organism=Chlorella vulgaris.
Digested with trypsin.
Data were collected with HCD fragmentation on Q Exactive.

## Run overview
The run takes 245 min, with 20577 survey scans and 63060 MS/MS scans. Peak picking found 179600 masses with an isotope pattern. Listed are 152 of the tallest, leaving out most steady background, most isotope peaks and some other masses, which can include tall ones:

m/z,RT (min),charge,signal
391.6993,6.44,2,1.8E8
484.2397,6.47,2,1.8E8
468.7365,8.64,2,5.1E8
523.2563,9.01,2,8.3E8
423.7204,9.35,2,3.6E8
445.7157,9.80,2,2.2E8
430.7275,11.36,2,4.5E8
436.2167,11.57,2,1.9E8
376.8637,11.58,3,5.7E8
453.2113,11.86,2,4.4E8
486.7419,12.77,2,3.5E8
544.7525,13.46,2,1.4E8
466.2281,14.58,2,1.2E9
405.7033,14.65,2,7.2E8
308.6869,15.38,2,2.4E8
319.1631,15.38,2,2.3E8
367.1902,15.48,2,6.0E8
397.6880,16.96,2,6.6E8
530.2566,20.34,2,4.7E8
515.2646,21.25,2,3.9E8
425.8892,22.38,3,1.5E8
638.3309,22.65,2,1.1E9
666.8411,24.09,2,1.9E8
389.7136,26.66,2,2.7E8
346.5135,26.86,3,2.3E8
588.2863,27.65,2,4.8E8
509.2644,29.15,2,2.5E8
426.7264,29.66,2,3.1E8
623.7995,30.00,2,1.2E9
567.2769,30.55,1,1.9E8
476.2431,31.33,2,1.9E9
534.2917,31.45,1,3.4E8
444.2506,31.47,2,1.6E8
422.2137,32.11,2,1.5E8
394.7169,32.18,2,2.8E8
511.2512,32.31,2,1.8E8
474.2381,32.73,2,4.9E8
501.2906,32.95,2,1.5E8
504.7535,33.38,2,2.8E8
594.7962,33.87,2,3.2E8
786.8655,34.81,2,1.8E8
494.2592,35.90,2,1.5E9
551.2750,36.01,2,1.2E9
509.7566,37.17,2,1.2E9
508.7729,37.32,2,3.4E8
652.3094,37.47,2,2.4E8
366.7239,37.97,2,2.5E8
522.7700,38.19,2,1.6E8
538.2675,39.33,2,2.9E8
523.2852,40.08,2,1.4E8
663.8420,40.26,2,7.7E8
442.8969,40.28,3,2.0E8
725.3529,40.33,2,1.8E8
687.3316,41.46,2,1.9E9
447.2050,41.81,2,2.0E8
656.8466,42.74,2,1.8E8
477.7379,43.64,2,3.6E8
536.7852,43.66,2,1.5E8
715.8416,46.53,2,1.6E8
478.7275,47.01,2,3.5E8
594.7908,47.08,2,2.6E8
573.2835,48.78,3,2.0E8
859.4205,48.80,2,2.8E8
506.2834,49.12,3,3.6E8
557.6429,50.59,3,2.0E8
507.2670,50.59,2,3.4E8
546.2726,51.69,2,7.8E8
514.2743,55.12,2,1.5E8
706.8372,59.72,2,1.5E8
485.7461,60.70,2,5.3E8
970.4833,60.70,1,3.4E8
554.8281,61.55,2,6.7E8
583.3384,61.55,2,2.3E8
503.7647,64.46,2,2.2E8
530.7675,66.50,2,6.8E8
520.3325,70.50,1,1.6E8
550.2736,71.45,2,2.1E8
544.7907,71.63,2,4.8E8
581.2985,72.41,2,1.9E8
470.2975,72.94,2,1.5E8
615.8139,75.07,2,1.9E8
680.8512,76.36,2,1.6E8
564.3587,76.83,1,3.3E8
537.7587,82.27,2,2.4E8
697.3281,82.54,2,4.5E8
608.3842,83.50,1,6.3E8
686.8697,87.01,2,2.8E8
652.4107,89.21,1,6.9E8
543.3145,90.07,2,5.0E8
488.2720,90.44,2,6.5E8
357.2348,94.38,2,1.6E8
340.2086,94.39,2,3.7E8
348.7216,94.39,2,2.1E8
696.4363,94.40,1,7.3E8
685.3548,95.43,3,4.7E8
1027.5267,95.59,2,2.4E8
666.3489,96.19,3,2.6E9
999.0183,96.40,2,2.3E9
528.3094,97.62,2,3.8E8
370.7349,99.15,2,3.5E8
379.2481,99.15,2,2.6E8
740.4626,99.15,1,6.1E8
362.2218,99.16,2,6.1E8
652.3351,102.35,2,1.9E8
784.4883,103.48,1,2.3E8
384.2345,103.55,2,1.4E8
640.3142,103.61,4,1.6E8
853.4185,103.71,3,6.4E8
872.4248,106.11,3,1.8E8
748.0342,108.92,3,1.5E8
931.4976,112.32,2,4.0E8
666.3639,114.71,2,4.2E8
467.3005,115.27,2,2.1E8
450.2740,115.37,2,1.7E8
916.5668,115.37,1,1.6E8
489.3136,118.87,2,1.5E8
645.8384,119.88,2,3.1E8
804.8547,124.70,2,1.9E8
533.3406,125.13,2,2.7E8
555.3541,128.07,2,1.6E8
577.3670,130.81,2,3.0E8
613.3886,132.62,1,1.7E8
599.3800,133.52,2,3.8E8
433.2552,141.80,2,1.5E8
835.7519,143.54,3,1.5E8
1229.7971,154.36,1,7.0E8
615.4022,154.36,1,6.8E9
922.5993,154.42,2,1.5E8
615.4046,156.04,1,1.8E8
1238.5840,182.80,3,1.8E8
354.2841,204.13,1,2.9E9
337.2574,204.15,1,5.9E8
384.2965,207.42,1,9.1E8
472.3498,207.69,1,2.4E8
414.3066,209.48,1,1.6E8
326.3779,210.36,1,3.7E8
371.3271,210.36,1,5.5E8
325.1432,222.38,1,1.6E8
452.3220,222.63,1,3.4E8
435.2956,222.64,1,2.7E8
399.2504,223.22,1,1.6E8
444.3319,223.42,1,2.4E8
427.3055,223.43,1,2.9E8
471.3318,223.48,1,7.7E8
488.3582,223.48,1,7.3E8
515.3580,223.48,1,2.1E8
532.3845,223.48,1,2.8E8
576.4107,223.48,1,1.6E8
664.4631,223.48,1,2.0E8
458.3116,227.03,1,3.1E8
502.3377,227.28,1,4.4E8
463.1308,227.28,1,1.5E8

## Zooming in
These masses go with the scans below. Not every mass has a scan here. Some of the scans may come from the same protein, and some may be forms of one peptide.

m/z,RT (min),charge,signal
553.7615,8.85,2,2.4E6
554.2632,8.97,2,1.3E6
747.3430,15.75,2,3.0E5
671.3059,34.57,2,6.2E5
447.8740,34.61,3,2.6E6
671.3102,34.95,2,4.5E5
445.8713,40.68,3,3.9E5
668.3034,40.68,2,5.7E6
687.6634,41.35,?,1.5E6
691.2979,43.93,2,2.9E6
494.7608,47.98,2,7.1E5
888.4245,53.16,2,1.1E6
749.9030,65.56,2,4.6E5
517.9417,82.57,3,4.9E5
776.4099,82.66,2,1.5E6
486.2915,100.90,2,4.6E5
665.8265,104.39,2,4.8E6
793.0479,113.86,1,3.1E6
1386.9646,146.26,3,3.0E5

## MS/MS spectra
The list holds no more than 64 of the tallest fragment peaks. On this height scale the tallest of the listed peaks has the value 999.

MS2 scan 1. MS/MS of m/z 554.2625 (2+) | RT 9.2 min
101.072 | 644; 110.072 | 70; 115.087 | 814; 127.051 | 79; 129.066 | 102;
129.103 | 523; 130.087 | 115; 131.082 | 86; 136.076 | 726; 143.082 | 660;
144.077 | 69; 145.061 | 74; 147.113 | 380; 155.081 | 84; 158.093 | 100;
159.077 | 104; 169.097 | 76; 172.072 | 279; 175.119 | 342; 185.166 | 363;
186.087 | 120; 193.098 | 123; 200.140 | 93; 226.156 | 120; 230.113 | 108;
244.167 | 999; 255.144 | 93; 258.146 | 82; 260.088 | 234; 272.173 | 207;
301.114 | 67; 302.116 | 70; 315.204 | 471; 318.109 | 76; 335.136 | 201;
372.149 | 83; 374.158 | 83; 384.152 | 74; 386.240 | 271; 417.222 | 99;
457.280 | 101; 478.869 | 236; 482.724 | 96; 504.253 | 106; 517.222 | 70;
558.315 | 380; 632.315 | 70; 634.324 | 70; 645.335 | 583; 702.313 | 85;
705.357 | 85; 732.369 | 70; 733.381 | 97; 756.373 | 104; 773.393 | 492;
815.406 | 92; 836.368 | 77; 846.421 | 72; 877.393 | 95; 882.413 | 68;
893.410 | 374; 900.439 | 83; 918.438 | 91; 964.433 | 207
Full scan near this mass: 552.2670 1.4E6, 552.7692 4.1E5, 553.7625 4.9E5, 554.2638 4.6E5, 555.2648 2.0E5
Peaks accounted for:
y1 +K	147.113
y2 +P	244.167
y3 +A	315.204
y4 +A	386.240
y5 +A	457.280
y6 +T	558.315
y7 +M(ox)	705.357
y9 +GD	877.393
y10 +S	964.433
y10(2+)	482.724
b2 +AA	143.082
b3 +S	230.113
y1-H2O	129.103
y1-NH3	130.087
y2-H2O	226.156
y10-CH4SO	900.439
b5-H2O	384.152
a2	115.087
SGD internal	260.088
Sequence: AASGDM(ox)TAAAPK as its M+1 isotope 99%

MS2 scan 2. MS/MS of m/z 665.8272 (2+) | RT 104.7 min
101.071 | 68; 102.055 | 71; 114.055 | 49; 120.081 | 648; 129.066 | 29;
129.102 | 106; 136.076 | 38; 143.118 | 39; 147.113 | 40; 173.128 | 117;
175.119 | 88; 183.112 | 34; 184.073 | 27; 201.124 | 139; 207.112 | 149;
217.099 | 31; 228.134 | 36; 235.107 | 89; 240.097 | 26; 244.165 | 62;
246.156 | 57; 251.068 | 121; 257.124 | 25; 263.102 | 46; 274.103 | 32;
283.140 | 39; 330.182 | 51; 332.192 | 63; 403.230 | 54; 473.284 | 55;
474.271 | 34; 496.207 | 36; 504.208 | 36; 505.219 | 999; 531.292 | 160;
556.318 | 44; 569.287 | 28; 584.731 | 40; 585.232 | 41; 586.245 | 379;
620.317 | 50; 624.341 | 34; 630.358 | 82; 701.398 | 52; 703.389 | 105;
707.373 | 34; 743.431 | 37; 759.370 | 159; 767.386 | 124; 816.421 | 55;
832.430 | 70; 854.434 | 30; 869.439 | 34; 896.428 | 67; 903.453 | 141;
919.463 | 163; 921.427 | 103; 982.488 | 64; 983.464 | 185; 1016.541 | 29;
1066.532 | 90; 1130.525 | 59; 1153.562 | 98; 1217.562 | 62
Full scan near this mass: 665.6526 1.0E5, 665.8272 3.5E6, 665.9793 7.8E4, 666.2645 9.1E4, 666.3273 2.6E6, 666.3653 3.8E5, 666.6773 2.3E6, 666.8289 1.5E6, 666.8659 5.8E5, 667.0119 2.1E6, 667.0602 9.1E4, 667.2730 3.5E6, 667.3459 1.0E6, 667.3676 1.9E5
Peaks accounted for:
y1 +R	175.119
y2 +A	246.156
y4 +NL	473.284
y5 +M(ox)	620.317
y6 +F	767.386
y7 +E	896.428
y8 +S	983.464
y9 +F	1130.525
y10 +S	1217.562
b2 +IS	201.124
y5-CH4SO	556.318
y6-CH4SO	703.389
y7-CH4SO	832.430
y8-CH4SO	919.463
y9-CH4SO	1066.532
y10-CH4SO	1153.562
b2-H2O	183.112
b3-H2O	330.182
a2	173.128
imm. E	102.055
imm. F	120.081
Sequence: ISFSEFM(ox)NLAR 99%

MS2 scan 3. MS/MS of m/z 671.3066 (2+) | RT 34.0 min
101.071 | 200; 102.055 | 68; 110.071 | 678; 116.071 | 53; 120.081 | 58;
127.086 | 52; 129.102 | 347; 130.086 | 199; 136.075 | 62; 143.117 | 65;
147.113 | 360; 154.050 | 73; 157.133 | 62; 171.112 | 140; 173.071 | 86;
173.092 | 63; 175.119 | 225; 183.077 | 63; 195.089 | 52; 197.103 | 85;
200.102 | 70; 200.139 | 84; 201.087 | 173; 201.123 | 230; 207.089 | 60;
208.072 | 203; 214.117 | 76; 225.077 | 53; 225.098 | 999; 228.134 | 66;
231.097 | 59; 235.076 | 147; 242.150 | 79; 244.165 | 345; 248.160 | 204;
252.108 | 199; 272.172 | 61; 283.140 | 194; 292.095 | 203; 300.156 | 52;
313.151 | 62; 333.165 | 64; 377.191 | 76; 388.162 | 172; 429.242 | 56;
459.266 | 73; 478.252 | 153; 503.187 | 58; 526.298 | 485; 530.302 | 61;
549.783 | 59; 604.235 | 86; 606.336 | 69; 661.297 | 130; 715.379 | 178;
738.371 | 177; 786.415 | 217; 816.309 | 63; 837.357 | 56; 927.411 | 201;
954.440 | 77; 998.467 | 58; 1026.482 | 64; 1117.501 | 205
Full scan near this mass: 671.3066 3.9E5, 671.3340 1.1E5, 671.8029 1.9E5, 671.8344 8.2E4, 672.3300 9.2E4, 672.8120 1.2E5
Peaks accounted for:
y1 +K	147.113
y2 +P	244.165
y4 +AN	429.242
y5 +P	526.298
y7 +PD	738.371
y9 +DT	954.440
y10 +Y	1117.501
b2 +SH	225.098
b3 +Y	388.162
b4 +D	503.187
b5 +T	604.235
b7 +PD	816.309
y1-H2O	129.102
y1-NH3	130.086
b2-H2O	207.089
a2	197.103
PAN internal	283.140
imm. H	110.071
imm. Y	136.075
Sequence: SHYDTPDPANPK 99%

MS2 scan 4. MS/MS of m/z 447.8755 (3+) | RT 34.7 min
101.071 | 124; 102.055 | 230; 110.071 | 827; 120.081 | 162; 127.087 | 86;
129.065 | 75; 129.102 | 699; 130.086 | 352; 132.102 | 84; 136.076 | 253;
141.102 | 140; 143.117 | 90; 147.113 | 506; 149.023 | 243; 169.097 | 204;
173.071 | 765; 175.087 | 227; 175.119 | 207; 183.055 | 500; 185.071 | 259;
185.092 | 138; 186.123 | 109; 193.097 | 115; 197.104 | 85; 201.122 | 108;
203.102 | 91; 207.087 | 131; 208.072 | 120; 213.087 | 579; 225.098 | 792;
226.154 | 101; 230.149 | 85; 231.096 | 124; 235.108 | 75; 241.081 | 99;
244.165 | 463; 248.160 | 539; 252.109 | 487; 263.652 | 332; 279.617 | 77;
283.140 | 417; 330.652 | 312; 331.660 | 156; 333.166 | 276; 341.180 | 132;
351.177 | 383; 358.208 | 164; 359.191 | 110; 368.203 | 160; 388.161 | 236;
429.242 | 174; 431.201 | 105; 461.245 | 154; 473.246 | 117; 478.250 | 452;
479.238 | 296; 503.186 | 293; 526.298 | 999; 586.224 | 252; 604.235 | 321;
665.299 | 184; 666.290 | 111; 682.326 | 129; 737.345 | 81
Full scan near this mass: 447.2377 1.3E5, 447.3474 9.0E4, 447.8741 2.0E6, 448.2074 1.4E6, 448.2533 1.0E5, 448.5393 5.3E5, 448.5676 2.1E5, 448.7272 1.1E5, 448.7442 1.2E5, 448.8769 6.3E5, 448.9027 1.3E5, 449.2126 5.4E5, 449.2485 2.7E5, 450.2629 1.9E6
Same neutral mass as scan 3, at another charge. Recurring here: that scan's b2, b3, b4, b5, y1, y2, y4 and y5.
Peaks accounted for:
y1 +K	147.113
y2 +P	244.165
y3 +N	358.208
y4 +A	429.242
y5 +P	526.298
y5(2+)	263.652
b2 +SH	225.098
b3 +Y	388.161
b4 +D	503.186
b5 +T	604.235
y1-H2O	129.102
y1-NH3	130.086
y2-H2O	226.154
y3-NH3	341.180
b2-H2O	207.087
b5-H2O	586.224
a2	197.104
PAN internal	283.140
imm. H	110.071
imm. Y	136.076
Sequence: SHYDTPDPANPK 99%

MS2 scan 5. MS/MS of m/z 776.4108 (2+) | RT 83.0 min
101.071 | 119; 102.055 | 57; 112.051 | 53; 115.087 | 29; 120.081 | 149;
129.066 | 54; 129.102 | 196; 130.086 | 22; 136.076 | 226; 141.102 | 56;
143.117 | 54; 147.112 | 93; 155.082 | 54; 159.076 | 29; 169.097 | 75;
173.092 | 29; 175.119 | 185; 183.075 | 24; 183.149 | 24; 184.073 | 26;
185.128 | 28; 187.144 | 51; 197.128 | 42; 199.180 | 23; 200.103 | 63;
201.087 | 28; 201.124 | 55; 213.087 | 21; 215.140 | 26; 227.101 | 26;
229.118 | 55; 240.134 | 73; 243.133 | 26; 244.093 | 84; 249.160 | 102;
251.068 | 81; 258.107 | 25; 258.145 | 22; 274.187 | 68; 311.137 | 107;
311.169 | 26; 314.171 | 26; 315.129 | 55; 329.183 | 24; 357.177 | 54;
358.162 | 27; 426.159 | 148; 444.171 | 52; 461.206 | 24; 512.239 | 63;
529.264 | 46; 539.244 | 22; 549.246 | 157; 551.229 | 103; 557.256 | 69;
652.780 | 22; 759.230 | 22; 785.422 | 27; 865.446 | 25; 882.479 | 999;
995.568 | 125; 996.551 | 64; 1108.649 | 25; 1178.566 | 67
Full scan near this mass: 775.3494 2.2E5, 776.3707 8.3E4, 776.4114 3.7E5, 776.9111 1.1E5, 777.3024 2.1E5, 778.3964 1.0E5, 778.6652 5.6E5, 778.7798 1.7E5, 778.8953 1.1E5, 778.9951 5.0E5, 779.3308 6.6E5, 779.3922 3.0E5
Peaks accounted for:
y1 +R	175.119
y2 +V	274.187
y8	785.422
y9 +P	882.479
y10 +L	995.568
y11 +L	1108.649
b2 +EA	201.087
b4 +QD	444.171
b5 +L	557.256
y9-NH3	865.446
b2-H2O	183.075
b3-H2O	311.137
b4-H2O	426.159
b5-H2O	539.244
a1	102.055
a2	173.092
a5	529.264
PG internal	155.082
PV internal	197.128
AQ internal	200.103
DL-CO internal	201.124
DL internal	229.118
QD internal	244.093
PGGV internal	311.169
AQD internal	315.129
QDL internal	357.177
imm. Q	101.071
Sequence: EAQDLLPGGVNSPVR 99%

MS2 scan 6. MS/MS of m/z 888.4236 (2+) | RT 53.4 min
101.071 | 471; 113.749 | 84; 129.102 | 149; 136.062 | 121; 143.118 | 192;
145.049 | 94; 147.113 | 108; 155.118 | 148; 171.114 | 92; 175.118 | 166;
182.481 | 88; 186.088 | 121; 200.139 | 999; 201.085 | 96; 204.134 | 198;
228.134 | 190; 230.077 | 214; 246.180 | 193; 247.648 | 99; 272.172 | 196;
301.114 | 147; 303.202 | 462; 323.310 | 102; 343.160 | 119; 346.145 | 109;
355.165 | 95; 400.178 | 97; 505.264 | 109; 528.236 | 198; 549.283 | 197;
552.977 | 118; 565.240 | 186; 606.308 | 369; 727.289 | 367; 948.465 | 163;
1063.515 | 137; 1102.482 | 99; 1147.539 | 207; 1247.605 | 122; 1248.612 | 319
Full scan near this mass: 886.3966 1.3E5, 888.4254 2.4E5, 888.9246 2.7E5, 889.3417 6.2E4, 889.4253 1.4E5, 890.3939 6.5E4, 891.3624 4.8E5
Peaks accounted for: none
Sequence: none found

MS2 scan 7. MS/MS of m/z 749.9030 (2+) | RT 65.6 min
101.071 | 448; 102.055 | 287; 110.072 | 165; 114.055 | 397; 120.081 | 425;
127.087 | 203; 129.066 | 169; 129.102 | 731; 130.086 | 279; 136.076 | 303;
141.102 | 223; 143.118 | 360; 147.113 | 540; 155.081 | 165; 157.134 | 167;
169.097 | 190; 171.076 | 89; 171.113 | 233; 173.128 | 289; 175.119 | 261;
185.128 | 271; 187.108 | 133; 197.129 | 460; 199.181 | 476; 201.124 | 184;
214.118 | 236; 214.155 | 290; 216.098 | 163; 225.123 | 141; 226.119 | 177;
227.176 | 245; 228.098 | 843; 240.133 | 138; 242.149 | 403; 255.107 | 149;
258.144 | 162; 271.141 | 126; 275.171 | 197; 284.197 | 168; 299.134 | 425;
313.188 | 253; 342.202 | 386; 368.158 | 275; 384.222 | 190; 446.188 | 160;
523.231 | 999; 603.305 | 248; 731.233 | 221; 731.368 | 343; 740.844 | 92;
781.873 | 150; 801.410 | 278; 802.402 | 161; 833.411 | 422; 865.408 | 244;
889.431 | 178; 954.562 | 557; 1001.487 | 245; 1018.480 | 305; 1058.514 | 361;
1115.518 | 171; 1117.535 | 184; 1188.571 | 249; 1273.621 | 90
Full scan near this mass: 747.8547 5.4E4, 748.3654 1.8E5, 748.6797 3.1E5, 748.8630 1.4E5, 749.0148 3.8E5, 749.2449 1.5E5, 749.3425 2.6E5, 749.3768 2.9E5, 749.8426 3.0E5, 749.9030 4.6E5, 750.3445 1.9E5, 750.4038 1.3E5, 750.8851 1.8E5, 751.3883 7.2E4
Peaks accounted for:
y1 +K	147.113
y3 +GA	275.171
y6 +AEQ	603.305
y10	1001.487
y11 +G	1058.514
b2 +LL	227.176
b3 +D	342.202
y1-H2O	129.102
y1-NH3	130.086
y2-NH3	201.124
y3-NH3	258.144
a2	199.181
imm. Q	101.071
imm. E	102.055
Sequence: LLDVGGNNIAEQGAK 85%

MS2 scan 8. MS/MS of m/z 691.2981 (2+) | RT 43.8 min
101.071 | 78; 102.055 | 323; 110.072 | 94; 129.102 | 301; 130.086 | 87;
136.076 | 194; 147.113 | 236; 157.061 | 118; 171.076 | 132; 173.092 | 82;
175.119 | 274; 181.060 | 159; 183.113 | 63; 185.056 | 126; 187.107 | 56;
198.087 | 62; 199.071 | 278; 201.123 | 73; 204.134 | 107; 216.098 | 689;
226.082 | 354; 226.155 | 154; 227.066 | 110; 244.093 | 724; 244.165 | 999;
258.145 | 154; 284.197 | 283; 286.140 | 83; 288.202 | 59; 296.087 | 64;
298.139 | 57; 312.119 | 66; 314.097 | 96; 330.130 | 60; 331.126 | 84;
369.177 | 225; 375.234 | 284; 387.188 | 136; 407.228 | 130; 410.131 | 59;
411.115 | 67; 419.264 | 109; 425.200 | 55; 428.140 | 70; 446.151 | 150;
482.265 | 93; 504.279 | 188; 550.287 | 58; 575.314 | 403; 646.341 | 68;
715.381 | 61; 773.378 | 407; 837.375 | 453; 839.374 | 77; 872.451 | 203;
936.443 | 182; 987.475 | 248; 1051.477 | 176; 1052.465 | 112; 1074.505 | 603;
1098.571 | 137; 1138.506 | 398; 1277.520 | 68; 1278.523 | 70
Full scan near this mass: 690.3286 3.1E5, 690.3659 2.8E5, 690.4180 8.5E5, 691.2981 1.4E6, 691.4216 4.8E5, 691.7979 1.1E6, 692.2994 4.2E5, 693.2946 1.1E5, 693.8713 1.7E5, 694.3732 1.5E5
Peaks accounted for:
y1 +R	175.119
y2 +L	288.202
y3 +S	375.234
y4 +E	504.279
y5 +A	575.314
y7 +M(ox)D	837.375
y8 +V	936.443
y9 +D	1051.477
y10 +S	1138.506
b2 +NE	244.093
b3 +S	331.126
b4 +D	446.151
y7-CH4SO	773.378
y8-CH4SO	872.451
y9-CH4SO	987.475
y10-CH4SO	1074.505
b2-H2O	226.082
b2-NH3	227.066
b3-NH3	314.097
b4-H2O	428.140
a2	216.098
imm. E	102.055
Sequence: NESDVM(ox)DAESLR 99%

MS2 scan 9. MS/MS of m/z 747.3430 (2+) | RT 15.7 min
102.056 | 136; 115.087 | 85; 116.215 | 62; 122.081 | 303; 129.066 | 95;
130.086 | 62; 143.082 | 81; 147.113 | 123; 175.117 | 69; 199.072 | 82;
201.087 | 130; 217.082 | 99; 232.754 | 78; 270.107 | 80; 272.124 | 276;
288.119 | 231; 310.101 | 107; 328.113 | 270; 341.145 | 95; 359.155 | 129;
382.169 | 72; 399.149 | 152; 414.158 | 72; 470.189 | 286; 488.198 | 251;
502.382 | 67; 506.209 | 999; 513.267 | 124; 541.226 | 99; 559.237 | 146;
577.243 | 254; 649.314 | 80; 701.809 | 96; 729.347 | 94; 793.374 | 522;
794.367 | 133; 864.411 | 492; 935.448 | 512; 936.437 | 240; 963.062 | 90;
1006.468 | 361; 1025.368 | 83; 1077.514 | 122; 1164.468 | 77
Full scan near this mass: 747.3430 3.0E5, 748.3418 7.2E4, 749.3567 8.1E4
Peaks accounted for:
y1 +K	147.113
y7	649.314
y9 +GS	793.374
y10 +A	864.411
y11 +A	935.448
y12 +A	1006.468
y13 +A	1077.514
b2 +ES	217.082
b5 +EAA	488.198
b6 +A	559.237
y1-NH3	130.086
b2-H2O	199.072
b3-H2O	328.113
b4-H2O	399.149
b5-H2O	470.189
b6-H2O	541.226
a1	102.056
AA-CO internal	115.087
AG internal	129.066
AA internal	143.082
EA internal	201.087
SEA-H2O internal	270.107
EAA internal	272.124
SEA internal	288.119
SEAA internal	359.155
Sequence: ESEAAAAAGSSGGTEAK 90%

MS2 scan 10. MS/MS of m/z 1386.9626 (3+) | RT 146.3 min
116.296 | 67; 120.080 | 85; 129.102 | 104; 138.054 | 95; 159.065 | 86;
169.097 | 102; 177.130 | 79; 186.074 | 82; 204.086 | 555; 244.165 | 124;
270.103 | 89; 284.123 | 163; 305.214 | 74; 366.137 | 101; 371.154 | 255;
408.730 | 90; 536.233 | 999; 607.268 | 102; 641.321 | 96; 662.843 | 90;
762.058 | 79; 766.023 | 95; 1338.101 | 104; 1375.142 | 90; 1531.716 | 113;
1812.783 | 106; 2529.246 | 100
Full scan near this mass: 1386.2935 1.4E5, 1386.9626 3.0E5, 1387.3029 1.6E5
Peaks accounted for: none
Sequence: no confident match

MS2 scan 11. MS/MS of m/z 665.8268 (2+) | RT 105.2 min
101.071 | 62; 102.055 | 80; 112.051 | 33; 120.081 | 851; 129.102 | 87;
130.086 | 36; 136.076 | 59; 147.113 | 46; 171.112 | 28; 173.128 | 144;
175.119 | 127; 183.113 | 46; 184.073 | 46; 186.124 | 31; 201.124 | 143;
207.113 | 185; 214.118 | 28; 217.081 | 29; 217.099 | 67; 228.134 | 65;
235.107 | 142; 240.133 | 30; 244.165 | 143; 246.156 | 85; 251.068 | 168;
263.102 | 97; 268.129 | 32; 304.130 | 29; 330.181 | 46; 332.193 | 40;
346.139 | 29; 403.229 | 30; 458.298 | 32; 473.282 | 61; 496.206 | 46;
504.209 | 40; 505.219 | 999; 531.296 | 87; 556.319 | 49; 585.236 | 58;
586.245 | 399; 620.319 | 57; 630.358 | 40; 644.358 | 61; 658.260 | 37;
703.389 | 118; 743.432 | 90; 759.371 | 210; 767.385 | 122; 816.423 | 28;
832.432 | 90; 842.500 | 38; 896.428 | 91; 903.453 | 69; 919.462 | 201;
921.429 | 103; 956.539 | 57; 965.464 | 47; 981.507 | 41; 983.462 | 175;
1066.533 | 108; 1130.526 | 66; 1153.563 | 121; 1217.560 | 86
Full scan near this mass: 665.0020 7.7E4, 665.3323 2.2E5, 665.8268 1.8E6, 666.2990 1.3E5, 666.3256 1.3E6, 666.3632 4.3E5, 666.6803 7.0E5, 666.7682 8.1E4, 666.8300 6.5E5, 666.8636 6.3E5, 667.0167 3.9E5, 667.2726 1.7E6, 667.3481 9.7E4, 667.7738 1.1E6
Same precursor as scan 2. Shared peaks include scan 2's y2, y4, y5, y6, y7, y8, y9 and y10.
Peaks accounted for:
y1 +R	175.119
y2 +A	246.156
y4 +NL	473.282
y5 +M(ox)	620.319
y6 +F	767.385
y7 +E	896.428
y8 +S	983.462
y9 +F	1130.526
y10 +S	1217.560
b2 +IS	201.124
y5-CH4SO	556.319
y6-CH4SO	703.389
y7-CH4SO	832.432
y8-CH4SO	919.462
y9-CH4SO	1066.533
y10-CH4SO	1153.563
b2-H2O	183.113
b3-H2O	330.181
a2	173.128
imm. E	102.055
imm. F	120.081
Sequence: ISFSEFM(ox)NLAR 99%

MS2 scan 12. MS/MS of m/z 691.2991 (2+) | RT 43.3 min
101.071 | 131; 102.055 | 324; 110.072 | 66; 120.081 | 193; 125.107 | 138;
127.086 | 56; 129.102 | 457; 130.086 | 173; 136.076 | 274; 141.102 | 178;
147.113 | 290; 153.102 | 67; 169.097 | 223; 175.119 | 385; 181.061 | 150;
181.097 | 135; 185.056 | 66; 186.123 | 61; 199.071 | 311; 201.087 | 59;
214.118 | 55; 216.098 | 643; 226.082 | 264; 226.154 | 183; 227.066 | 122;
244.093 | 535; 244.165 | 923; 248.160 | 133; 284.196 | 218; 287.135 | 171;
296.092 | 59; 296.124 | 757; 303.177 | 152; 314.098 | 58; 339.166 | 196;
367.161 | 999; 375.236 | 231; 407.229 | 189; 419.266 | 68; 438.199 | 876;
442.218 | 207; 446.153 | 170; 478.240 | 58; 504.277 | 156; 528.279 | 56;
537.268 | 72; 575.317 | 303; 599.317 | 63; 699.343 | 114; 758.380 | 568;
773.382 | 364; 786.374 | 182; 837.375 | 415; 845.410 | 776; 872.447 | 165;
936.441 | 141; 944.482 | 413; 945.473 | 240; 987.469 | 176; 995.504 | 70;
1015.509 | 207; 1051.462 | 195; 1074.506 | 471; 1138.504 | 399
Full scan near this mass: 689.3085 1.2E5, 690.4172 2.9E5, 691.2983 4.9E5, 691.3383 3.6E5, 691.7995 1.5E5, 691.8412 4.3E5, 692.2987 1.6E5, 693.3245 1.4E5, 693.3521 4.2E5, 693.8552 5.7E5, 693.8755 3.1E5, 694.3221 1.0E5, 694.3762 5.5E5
The same precursor as scan 8. Recurring here: that scan's y1, y3, y4, y5, y7, y8, y9 and y10.
Peaks accounted for:
y1 +R	175.119
y3 +SL	375.236
y4 +E	504.277
y5 +A	575.317
y7 +M(ox)D	837.375
y8 +V	936.441
y9 +D	1051.462
y10 +S	1138.504
b2 +NE	244.093
b4 +SD	446.153
y7-CH4SO	773.382
y8-CH4SO	872.447
y9-CH4SO	987.469
y10-CH4SO	1074.506
b2-H2O	226.082
b2-NH3	227.066
b3-NH3	314.098
a2	216.098
imm. E	102.055
Sequence: NESDVM(ox)DAESLR 99%

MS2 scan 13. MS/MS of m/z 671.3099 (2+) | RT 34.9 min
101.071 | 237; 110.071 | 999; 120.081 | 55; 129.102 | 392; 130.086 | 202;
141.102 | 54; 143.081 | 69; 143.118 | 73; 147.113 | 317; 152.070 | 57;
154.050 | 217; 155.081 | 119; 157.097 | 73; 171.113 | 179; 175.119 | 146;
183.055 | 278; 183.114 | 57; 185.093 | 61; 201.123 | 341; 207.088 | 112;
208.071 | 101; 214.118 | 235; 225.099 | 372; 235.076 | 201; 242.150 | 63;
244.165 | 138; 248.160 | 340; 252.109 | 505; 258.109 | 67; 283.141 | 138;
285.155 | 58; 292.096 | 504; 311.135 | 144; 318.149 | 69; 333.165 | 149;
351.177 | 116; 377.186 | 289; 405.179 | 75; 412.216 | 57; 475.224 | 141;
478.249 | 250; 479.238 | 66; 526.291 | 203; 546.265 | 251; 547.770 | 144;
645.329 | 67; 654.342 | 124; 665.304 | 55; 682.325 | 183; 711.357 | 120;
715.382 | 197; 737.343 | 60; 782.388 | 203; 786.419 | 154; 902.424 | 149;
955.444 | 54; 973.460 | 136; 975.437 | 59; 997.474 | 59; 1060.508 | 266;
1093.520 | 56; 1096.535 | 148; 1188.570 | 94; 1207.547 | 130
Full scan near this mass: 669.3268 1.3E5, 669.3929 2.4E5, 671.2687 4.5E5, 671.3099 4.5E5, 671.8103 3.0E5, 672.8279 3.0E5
The same neutral mass as scan 4, in a different charge state and at about the same time. The peaks in common include that scan's b2, y1, y2 and y5.
Peaks accounted for:
y1 +K	147.113
y2 +P	244.165
y5 +PAN	526.291
b2 +SH	225.099
y1-H2O	129.102
y1-NH3	130.086
y4-NH3	412.216
b2-H2O	207.088
PAN internal	283.141
imm. H	110.071
Sequence: SHYDTPDPANPK 90%

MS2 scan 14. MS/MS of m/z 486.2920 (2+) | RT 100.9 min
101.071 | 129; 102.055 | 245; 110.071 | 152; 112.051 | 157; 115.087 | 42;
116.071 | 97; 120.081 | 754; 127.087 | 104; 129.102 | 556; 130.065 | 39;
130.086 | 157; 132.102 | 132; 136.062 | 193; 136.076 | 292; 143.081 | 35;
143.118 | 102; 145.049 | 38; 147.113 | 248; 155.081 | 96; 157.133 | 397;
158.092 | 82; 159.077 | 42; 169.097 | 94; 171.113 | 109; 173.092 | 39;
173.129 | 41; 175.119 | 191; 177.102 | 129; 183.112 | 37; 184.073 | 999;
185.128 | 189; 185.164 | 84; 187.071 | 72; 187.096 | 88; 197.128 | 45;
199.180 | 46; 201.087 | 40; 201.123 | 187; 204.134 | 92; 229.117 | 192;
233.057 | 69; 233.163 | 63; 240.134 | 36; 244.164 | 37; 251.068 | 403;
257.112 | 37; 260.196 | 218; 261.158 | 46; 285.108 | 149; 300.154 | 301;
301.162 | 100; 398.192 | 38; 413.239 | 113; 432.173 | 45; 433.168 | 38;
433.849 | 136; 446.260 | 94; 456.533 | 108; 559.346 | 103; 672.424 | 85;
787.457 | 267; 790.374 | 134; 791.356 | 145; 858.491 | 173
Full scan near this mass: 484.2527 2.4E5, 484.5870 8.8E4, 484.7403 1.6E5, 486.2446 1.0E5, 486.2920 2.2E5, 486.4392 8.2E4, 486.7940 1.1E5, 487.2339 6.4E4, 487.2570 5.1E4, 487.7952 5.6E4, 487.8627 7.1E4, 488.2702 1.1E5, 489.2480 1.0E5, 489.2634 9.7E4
Peaks accounted for:
y1 +K	147.113
y2 +L	260.196
y4 +AD	446.260
y5 +L	559.346
y6 +L	672.424
y7 +D	787.457
y8 +A	858.491
b2 +LA	185.128
b3 +D	300.154
b4 +L	413.239
y1-H2O	129.102
y1-NH3	130.086
a2	157.133
Sequence: LADLLADLK 99%

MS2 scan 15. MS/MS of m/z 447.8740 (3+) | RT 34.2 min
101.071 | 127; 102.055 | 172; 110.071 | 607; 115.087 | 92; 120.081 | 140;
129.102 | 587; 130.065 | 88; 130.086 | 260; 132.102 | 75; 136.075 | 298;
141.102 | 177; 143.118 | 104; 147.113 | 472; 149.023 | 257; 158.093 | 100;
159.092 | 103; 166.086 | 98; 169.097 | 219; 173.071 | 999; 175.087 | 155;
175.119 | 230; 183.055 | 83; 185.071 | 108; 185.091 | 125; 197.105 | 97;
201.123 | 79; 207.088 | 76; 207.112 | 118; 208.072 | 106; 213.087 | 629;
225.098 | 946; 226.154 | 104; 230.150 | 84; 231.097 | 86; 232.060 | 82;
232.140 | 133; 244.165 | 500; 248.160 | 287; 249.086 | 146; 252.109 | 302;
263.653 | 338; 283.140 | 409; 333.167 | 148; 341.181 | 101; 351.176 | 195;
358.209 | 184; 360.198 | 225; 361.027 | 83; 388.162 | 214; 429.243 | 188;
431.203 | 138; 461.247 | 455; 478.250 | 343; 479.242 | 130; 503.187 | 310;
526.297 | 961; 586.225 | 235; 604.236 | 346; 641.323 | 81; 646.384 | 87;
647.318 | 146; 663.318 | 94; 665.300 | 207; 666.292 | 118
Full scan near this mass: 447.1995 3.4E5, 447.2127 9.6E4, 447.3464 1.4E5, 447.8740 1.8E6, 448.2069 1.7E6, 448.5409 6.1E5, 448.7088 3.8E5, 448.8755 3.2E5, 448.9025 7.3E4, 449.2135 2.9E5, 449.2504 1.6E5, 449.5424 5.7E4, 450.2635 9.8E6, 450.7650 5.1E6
The same neutral mass as scan 3, in a different charge state and at about the same time. The peaks in common include that scan's b2, b3, b4, b5, y1, y2, y4 and y5.
Peaks accounted for:
y1 +K	147.113
y2 +P	244.165
y3 +N	358.209
y4 +A	429.243
y5 +P	526.297
y5(2+)	263.653
y6 +D	641.323
b2 +SH	225.098
b3 +Y	388.162
b4 +D	503.187
b5 +T	604.236
y1-H2O	129.102
y1-NH3	130.086
y2-H2O	226.154
y3-NH3	341.181
b2-H2O	207.088
b5-H2O	586.225
a2	197.105
PA-CO internal	141.102
PA internal	169.097
PD-CO internal	185.091
PD internal	213.087
PAN internal	283.140
imm. H	110.071
imm. Y	136.075
Sequence: SHYDTPDPANPK 99%

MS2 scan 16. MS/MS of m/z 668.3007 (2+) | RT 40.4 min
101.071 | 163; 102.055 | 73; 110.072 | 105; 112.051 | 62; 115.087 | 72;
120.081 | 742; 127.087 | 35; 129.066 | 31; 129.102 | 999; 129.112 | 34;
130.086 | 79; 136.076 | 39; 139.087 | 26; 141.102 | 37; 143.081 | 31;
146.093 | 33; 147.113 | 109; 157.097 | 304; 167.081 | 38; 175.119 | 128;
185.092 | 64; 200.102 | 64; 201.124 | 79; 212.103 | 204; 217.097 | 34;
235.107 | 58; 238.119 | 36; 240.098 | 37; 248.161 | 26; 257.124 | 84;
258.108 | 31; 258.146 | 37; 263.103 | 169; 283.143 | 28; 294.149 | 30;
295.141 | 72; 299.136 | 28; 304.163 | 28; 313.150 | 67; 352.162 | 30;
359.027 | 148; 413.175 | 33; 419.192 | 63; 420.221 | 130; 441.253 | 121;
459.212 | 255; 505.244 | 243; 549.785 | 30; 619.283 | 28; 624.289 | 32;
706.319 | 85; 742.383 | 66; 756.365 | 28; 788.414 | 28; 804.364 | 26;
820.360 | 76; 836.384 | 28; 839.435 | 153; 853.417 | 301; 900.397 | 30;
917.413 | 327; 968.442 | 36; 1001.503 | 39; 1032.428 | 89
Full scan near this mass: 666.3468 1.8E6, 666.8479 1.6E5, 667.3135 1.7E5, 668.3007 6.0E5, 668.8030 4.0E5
Peaks accounted for:
y1 +K	147.113
y2 +M(ox)	294.149
y4 +PN	505.244
y5 +N	619.283
y6 +S	706.319
y7 +N	820.360
y8 +P	917.413
y8(2+)	459.212
b2 +GV	157.097
b3 +F	304.163
b4 +D	419.192
y1-NH3	130.086
y7-CH4SO	756.365
y8-CH4SO	853.417
y9-CH4SO	968.442
b2-H2O	139.087
a2	129.102
PN internal	212.103
FD-CO internal	235.107
FD internal	263.103
PNS internal	299.136
PNSN internal	413.175
imm. F	120.081
Sequence: GVFDPNSNPNM(ox)K 99%

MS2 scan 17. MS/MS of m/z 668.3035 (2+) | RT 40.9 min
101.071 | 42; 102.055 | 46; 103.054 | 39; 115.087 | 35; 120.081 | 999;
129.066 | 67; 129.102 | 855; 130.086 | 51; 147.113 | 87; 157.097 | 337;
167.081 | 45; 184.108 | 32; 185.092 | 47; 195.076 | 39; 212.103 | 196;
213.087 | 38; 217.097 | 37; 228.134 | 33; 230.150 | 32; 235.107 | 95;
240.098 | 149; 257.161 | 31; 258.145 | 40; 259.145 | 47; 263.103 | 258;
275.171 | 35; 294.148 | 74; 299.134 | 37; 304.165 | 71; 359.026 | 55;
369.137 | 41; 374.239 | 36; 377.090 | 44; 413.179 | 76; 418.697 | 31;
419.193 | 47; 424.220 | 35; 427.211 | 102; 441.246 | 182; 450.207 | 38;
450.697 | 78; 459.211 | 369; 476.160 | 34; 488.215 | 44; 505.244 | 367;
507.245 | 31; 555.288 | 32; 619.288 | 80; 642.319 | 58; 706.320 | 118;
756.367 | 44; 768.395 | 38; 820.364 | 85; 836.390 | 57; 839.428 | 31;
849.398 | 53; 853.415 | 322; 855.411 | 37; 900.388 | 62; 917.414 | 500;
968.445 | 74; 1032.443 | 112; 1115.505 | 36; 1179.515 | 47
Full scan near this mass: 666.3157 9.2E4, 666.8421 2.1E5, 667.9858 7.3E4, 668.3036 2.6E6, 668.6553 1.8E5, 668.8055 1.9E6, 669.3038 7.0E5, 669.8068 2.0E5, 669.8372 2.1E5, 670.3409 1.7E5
The same precursor as scan 16. The peaks in common include that scan's y1, y2, y4, y5, y6, y7, y8 and y8(2+).
Peaks accounted for:
y1 +K	147.113
y2 +M(ox)	294.148
y4 +PN	505.244
y5 +N	619.288
y6 +S	706.320
y7 +N	820.364
y8 +P	917.414
y8(2+)	459.211
y9 +D	1032.443
y10 +F	1179.515
b2 +GV	157.097
b3 +F	304.165
b4 +D	419.193
y1-NH3	130.086
y2-CH4SO	230.150
y4-CH4SO	441.246
y4-NH3	488.215
y5-CH4SO	555.288
y6-CH4SO	642.319
y7-CH4SO	756.367
y8-CH4SO	853.415
y8-NH3	900.388
y8-CH4SO(2+)	427.211
y8-H2O(2+)	450.207
y8-NH3(2+)	450.697
y9-CH4SO	968.445
y10-CH4SO	1115.505
a2	129.102
PN-CO internal	184.108
DP-CO internal	185.092
PN internal	212.103
DP internal	213.087
FD-CO internal	235.107
FD internal	263.103
PNS internal	299.134
PNSN internal	413.179
imm. F	120.081
Sequence: GVFDPNSNPNM(ox)K 99%

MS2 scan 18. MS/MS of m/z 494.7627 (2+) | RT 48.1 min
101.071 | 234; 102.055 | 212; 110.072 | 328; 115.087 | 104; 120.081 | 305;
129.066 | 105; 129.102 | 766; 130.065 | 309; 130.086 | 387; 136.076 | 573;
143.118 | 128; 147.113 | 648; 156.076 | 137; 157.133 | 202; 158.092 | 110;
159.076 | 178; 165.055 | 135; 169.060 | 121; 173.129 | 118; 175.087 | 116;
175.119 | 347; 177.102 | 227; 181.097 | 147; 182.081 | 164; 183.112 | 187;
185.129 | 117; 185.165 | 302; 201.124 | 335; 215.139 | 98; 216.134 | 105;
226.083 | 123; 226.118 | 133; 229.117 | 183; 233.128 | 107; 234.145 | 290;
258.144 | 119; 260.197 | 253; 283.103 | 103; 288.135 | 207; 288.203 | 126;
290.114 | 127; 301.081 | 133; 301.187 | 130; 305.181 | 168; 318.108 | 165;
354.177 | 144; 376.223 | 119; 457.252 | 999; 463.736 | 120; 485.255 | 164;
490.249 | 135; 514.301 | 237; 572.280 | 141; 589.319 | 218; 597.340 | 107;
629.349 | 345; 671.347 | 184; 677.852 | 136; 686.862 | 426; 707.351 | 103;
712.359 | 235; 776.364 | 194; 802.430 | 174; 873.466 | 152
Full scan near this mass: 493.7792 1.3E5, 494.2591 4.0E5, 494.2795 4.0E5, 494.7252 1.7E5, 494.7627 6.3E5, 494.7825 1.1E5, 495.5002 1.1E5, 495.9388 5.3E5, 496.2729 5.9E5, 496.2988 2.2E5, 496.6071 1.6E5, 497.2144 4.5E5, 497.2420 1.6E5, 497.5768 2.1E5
Peaks accounted for:
y1 +K	147.113
y2 +I	260.197
y4 +DD	490.249
y5 +V	589.319
y8 +GGV	802.430
y1-H2O	129.102
y1-NH3	130.086
b2-NH3	169.060
b3-NH3	226.083
b4-NH3	283.103
a1	101.071
a2	158.092
prec-H2O(2+)	485.255
Sequence: QGGGVVDDIK as its M+1 isotope 85%

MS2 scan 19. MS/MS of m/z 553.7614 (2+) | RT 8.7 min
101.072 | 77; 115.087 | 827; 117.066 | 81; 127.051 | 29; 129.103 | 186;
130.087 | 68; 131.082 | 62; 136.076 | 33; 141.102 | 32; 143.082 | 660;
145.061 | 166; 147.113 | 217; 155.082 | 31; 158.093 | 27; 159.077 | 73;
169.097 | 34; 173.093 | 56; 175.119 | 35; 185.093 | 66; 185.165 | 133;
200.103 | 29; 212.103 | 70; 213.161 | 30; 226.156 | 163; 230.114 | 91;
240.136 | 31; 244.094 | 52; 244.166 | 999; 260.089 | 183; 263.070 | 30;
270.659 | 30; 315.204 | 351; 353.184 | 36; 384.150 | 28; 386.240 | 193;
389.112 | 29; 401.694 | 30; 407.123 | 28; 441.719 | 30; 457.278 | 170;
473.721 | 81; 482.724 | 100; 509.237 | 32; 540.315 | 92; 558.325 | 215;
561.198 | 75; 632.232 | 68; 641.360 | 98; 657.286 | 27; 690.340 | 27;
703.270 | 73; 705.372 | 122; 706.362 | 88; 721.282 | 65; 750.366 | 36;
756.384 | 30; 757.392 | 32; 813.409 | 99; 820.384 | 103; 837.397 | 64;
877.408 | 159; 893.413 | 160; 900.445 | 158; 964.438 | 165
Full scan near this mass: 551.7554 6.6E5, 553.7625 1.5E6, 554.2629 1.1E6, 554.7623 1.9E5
Peaks accounted for:
y1 +K	147.113
y2 +P	244.166
y3 +A	315.204
y4 +A	386.240
y5 +A	457.278
y6 +T	558.325
y7(2+) +M(ox)	353.184
y8 +D	820.384
y9 +G	877.408
y10 +S	964.438
y10(2+)	482.724
b2 +AA	143.082
b3 +S	230.114
b8	721.282
y1-H2O	129.103
y1-NH3	130.087
y2-H2O	226.156
y6-H2O	540.315
y6-H2O(2+)	270.659
y7-CH4SO	641.360
y8-H2O(2+)	401.694
y9-CH4SO	813.409
y10-CH4SO	900.445
y10-H2O(2+)	473.721
y11-H2O(2+)	509.237
b3-H2O	212.103
b5-H2O	384.150
b7-H2O	632.232
b8-CH4SO	657.286
b8-H2O	703.270
a2	115.087
SG-CO internal	117.066
SG-H2O internal	127.051
AS-CO internal	131.082
AP-CO internal	141.102
SG internal	145.061
TA-H2O internal	155.082
AS internal	159.077
AP internal	169.097
TA internal	173.093
AAP internal	240.136
SGD internal	260.089
DM(ox) internal	263.070
SGDM(ox) internal	407.123
Sequence: AASGDM(ox)TAAAPK 99%

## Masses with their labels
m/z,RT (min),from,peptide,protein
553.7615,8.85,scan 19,AASGDM(ox)TAAAPK,EF-hand domain-containing protein (A0A9D4YYP6)
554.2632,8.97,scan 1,AASGDM(ox)TAAAPK as its M+1 isotope,EF-hand domain-containing protein (A0A9D4YYP6)
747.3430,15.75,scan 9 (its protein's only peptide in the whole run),ESEAAAAAGSSGGTEAK,BSD domain-containing protein (A0A9D4TMN3) (rests on one peptide)
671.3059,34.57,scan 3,SHYDTPDPANPK,EF-hand domain-containing protein (A0A9D4YYP6)
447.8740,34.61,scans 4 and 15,SHYDTPDPANPK,EF-hand domain-containing protein (A0A9D4YYP6)
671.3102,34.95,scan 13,SHYDTPDPANPK,EF-hand domain-containing protein (A0A9D4YYP6)
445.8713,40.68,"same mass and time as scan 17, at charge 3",GVFDPNSNPNM(ox)K,EF-hand domain-containing protein (A0A9D4YYP6)
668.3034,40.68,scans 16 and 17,GVFDPNSNPNM(ox)K,EF-hand domain-containing protein (A0A9D4YYP6)
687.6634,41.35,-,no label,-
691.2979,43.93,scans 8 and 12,NESDVM(ox)DAESLR,EF-hand domain-containing protein (A0A9D4YYP6)
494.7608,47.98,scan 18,QGGGVVDDIK as its M+1 isotope,hiC12
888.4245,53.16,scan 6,no label,-
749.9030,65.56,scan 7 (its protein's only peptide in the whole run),LLDVGGNNIAEQGAK,Uncharacterized protein (A0A9D4TGW1) (rests on one peptide)
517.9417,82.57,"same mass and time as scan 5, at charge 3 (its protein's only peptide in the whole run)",EAQDLLPGGVNSPVR,"glutamate-1-semialdehyde 2,1-aminomutase (A0A9D4TTV8) (rests on one peptide)"
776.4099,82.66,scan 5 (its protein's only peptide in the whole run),EAQDLLPGGVNSPVR,"glutamate-1-semialdehyde 2,1-aminomutase (A0A9D4TTV8) (rests on one peptide)"
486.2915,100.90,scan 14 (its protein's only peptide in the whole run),LADLLADLK,Peptide deformylase (A0A9D4Z241) (rests on one peptide)
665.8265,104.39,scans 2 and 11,ISFSEFM(ox)NLAR,EF-hand domain-containing protein (A0A9D4YYP6)
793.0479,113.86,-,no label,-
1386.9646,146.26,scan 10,no label,-

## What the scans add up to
- Scans 1, 2, 3, 4, 8, 11, 12, 13, 15, 16, 17 and 19: 5 peptides of EF-hand domain-containing protein (D9Q98_003621, A0A9D4YYP6). These scans cover residues 37-48, 53-64, 76-87, 93-104 and 127-137 of its 143 residues.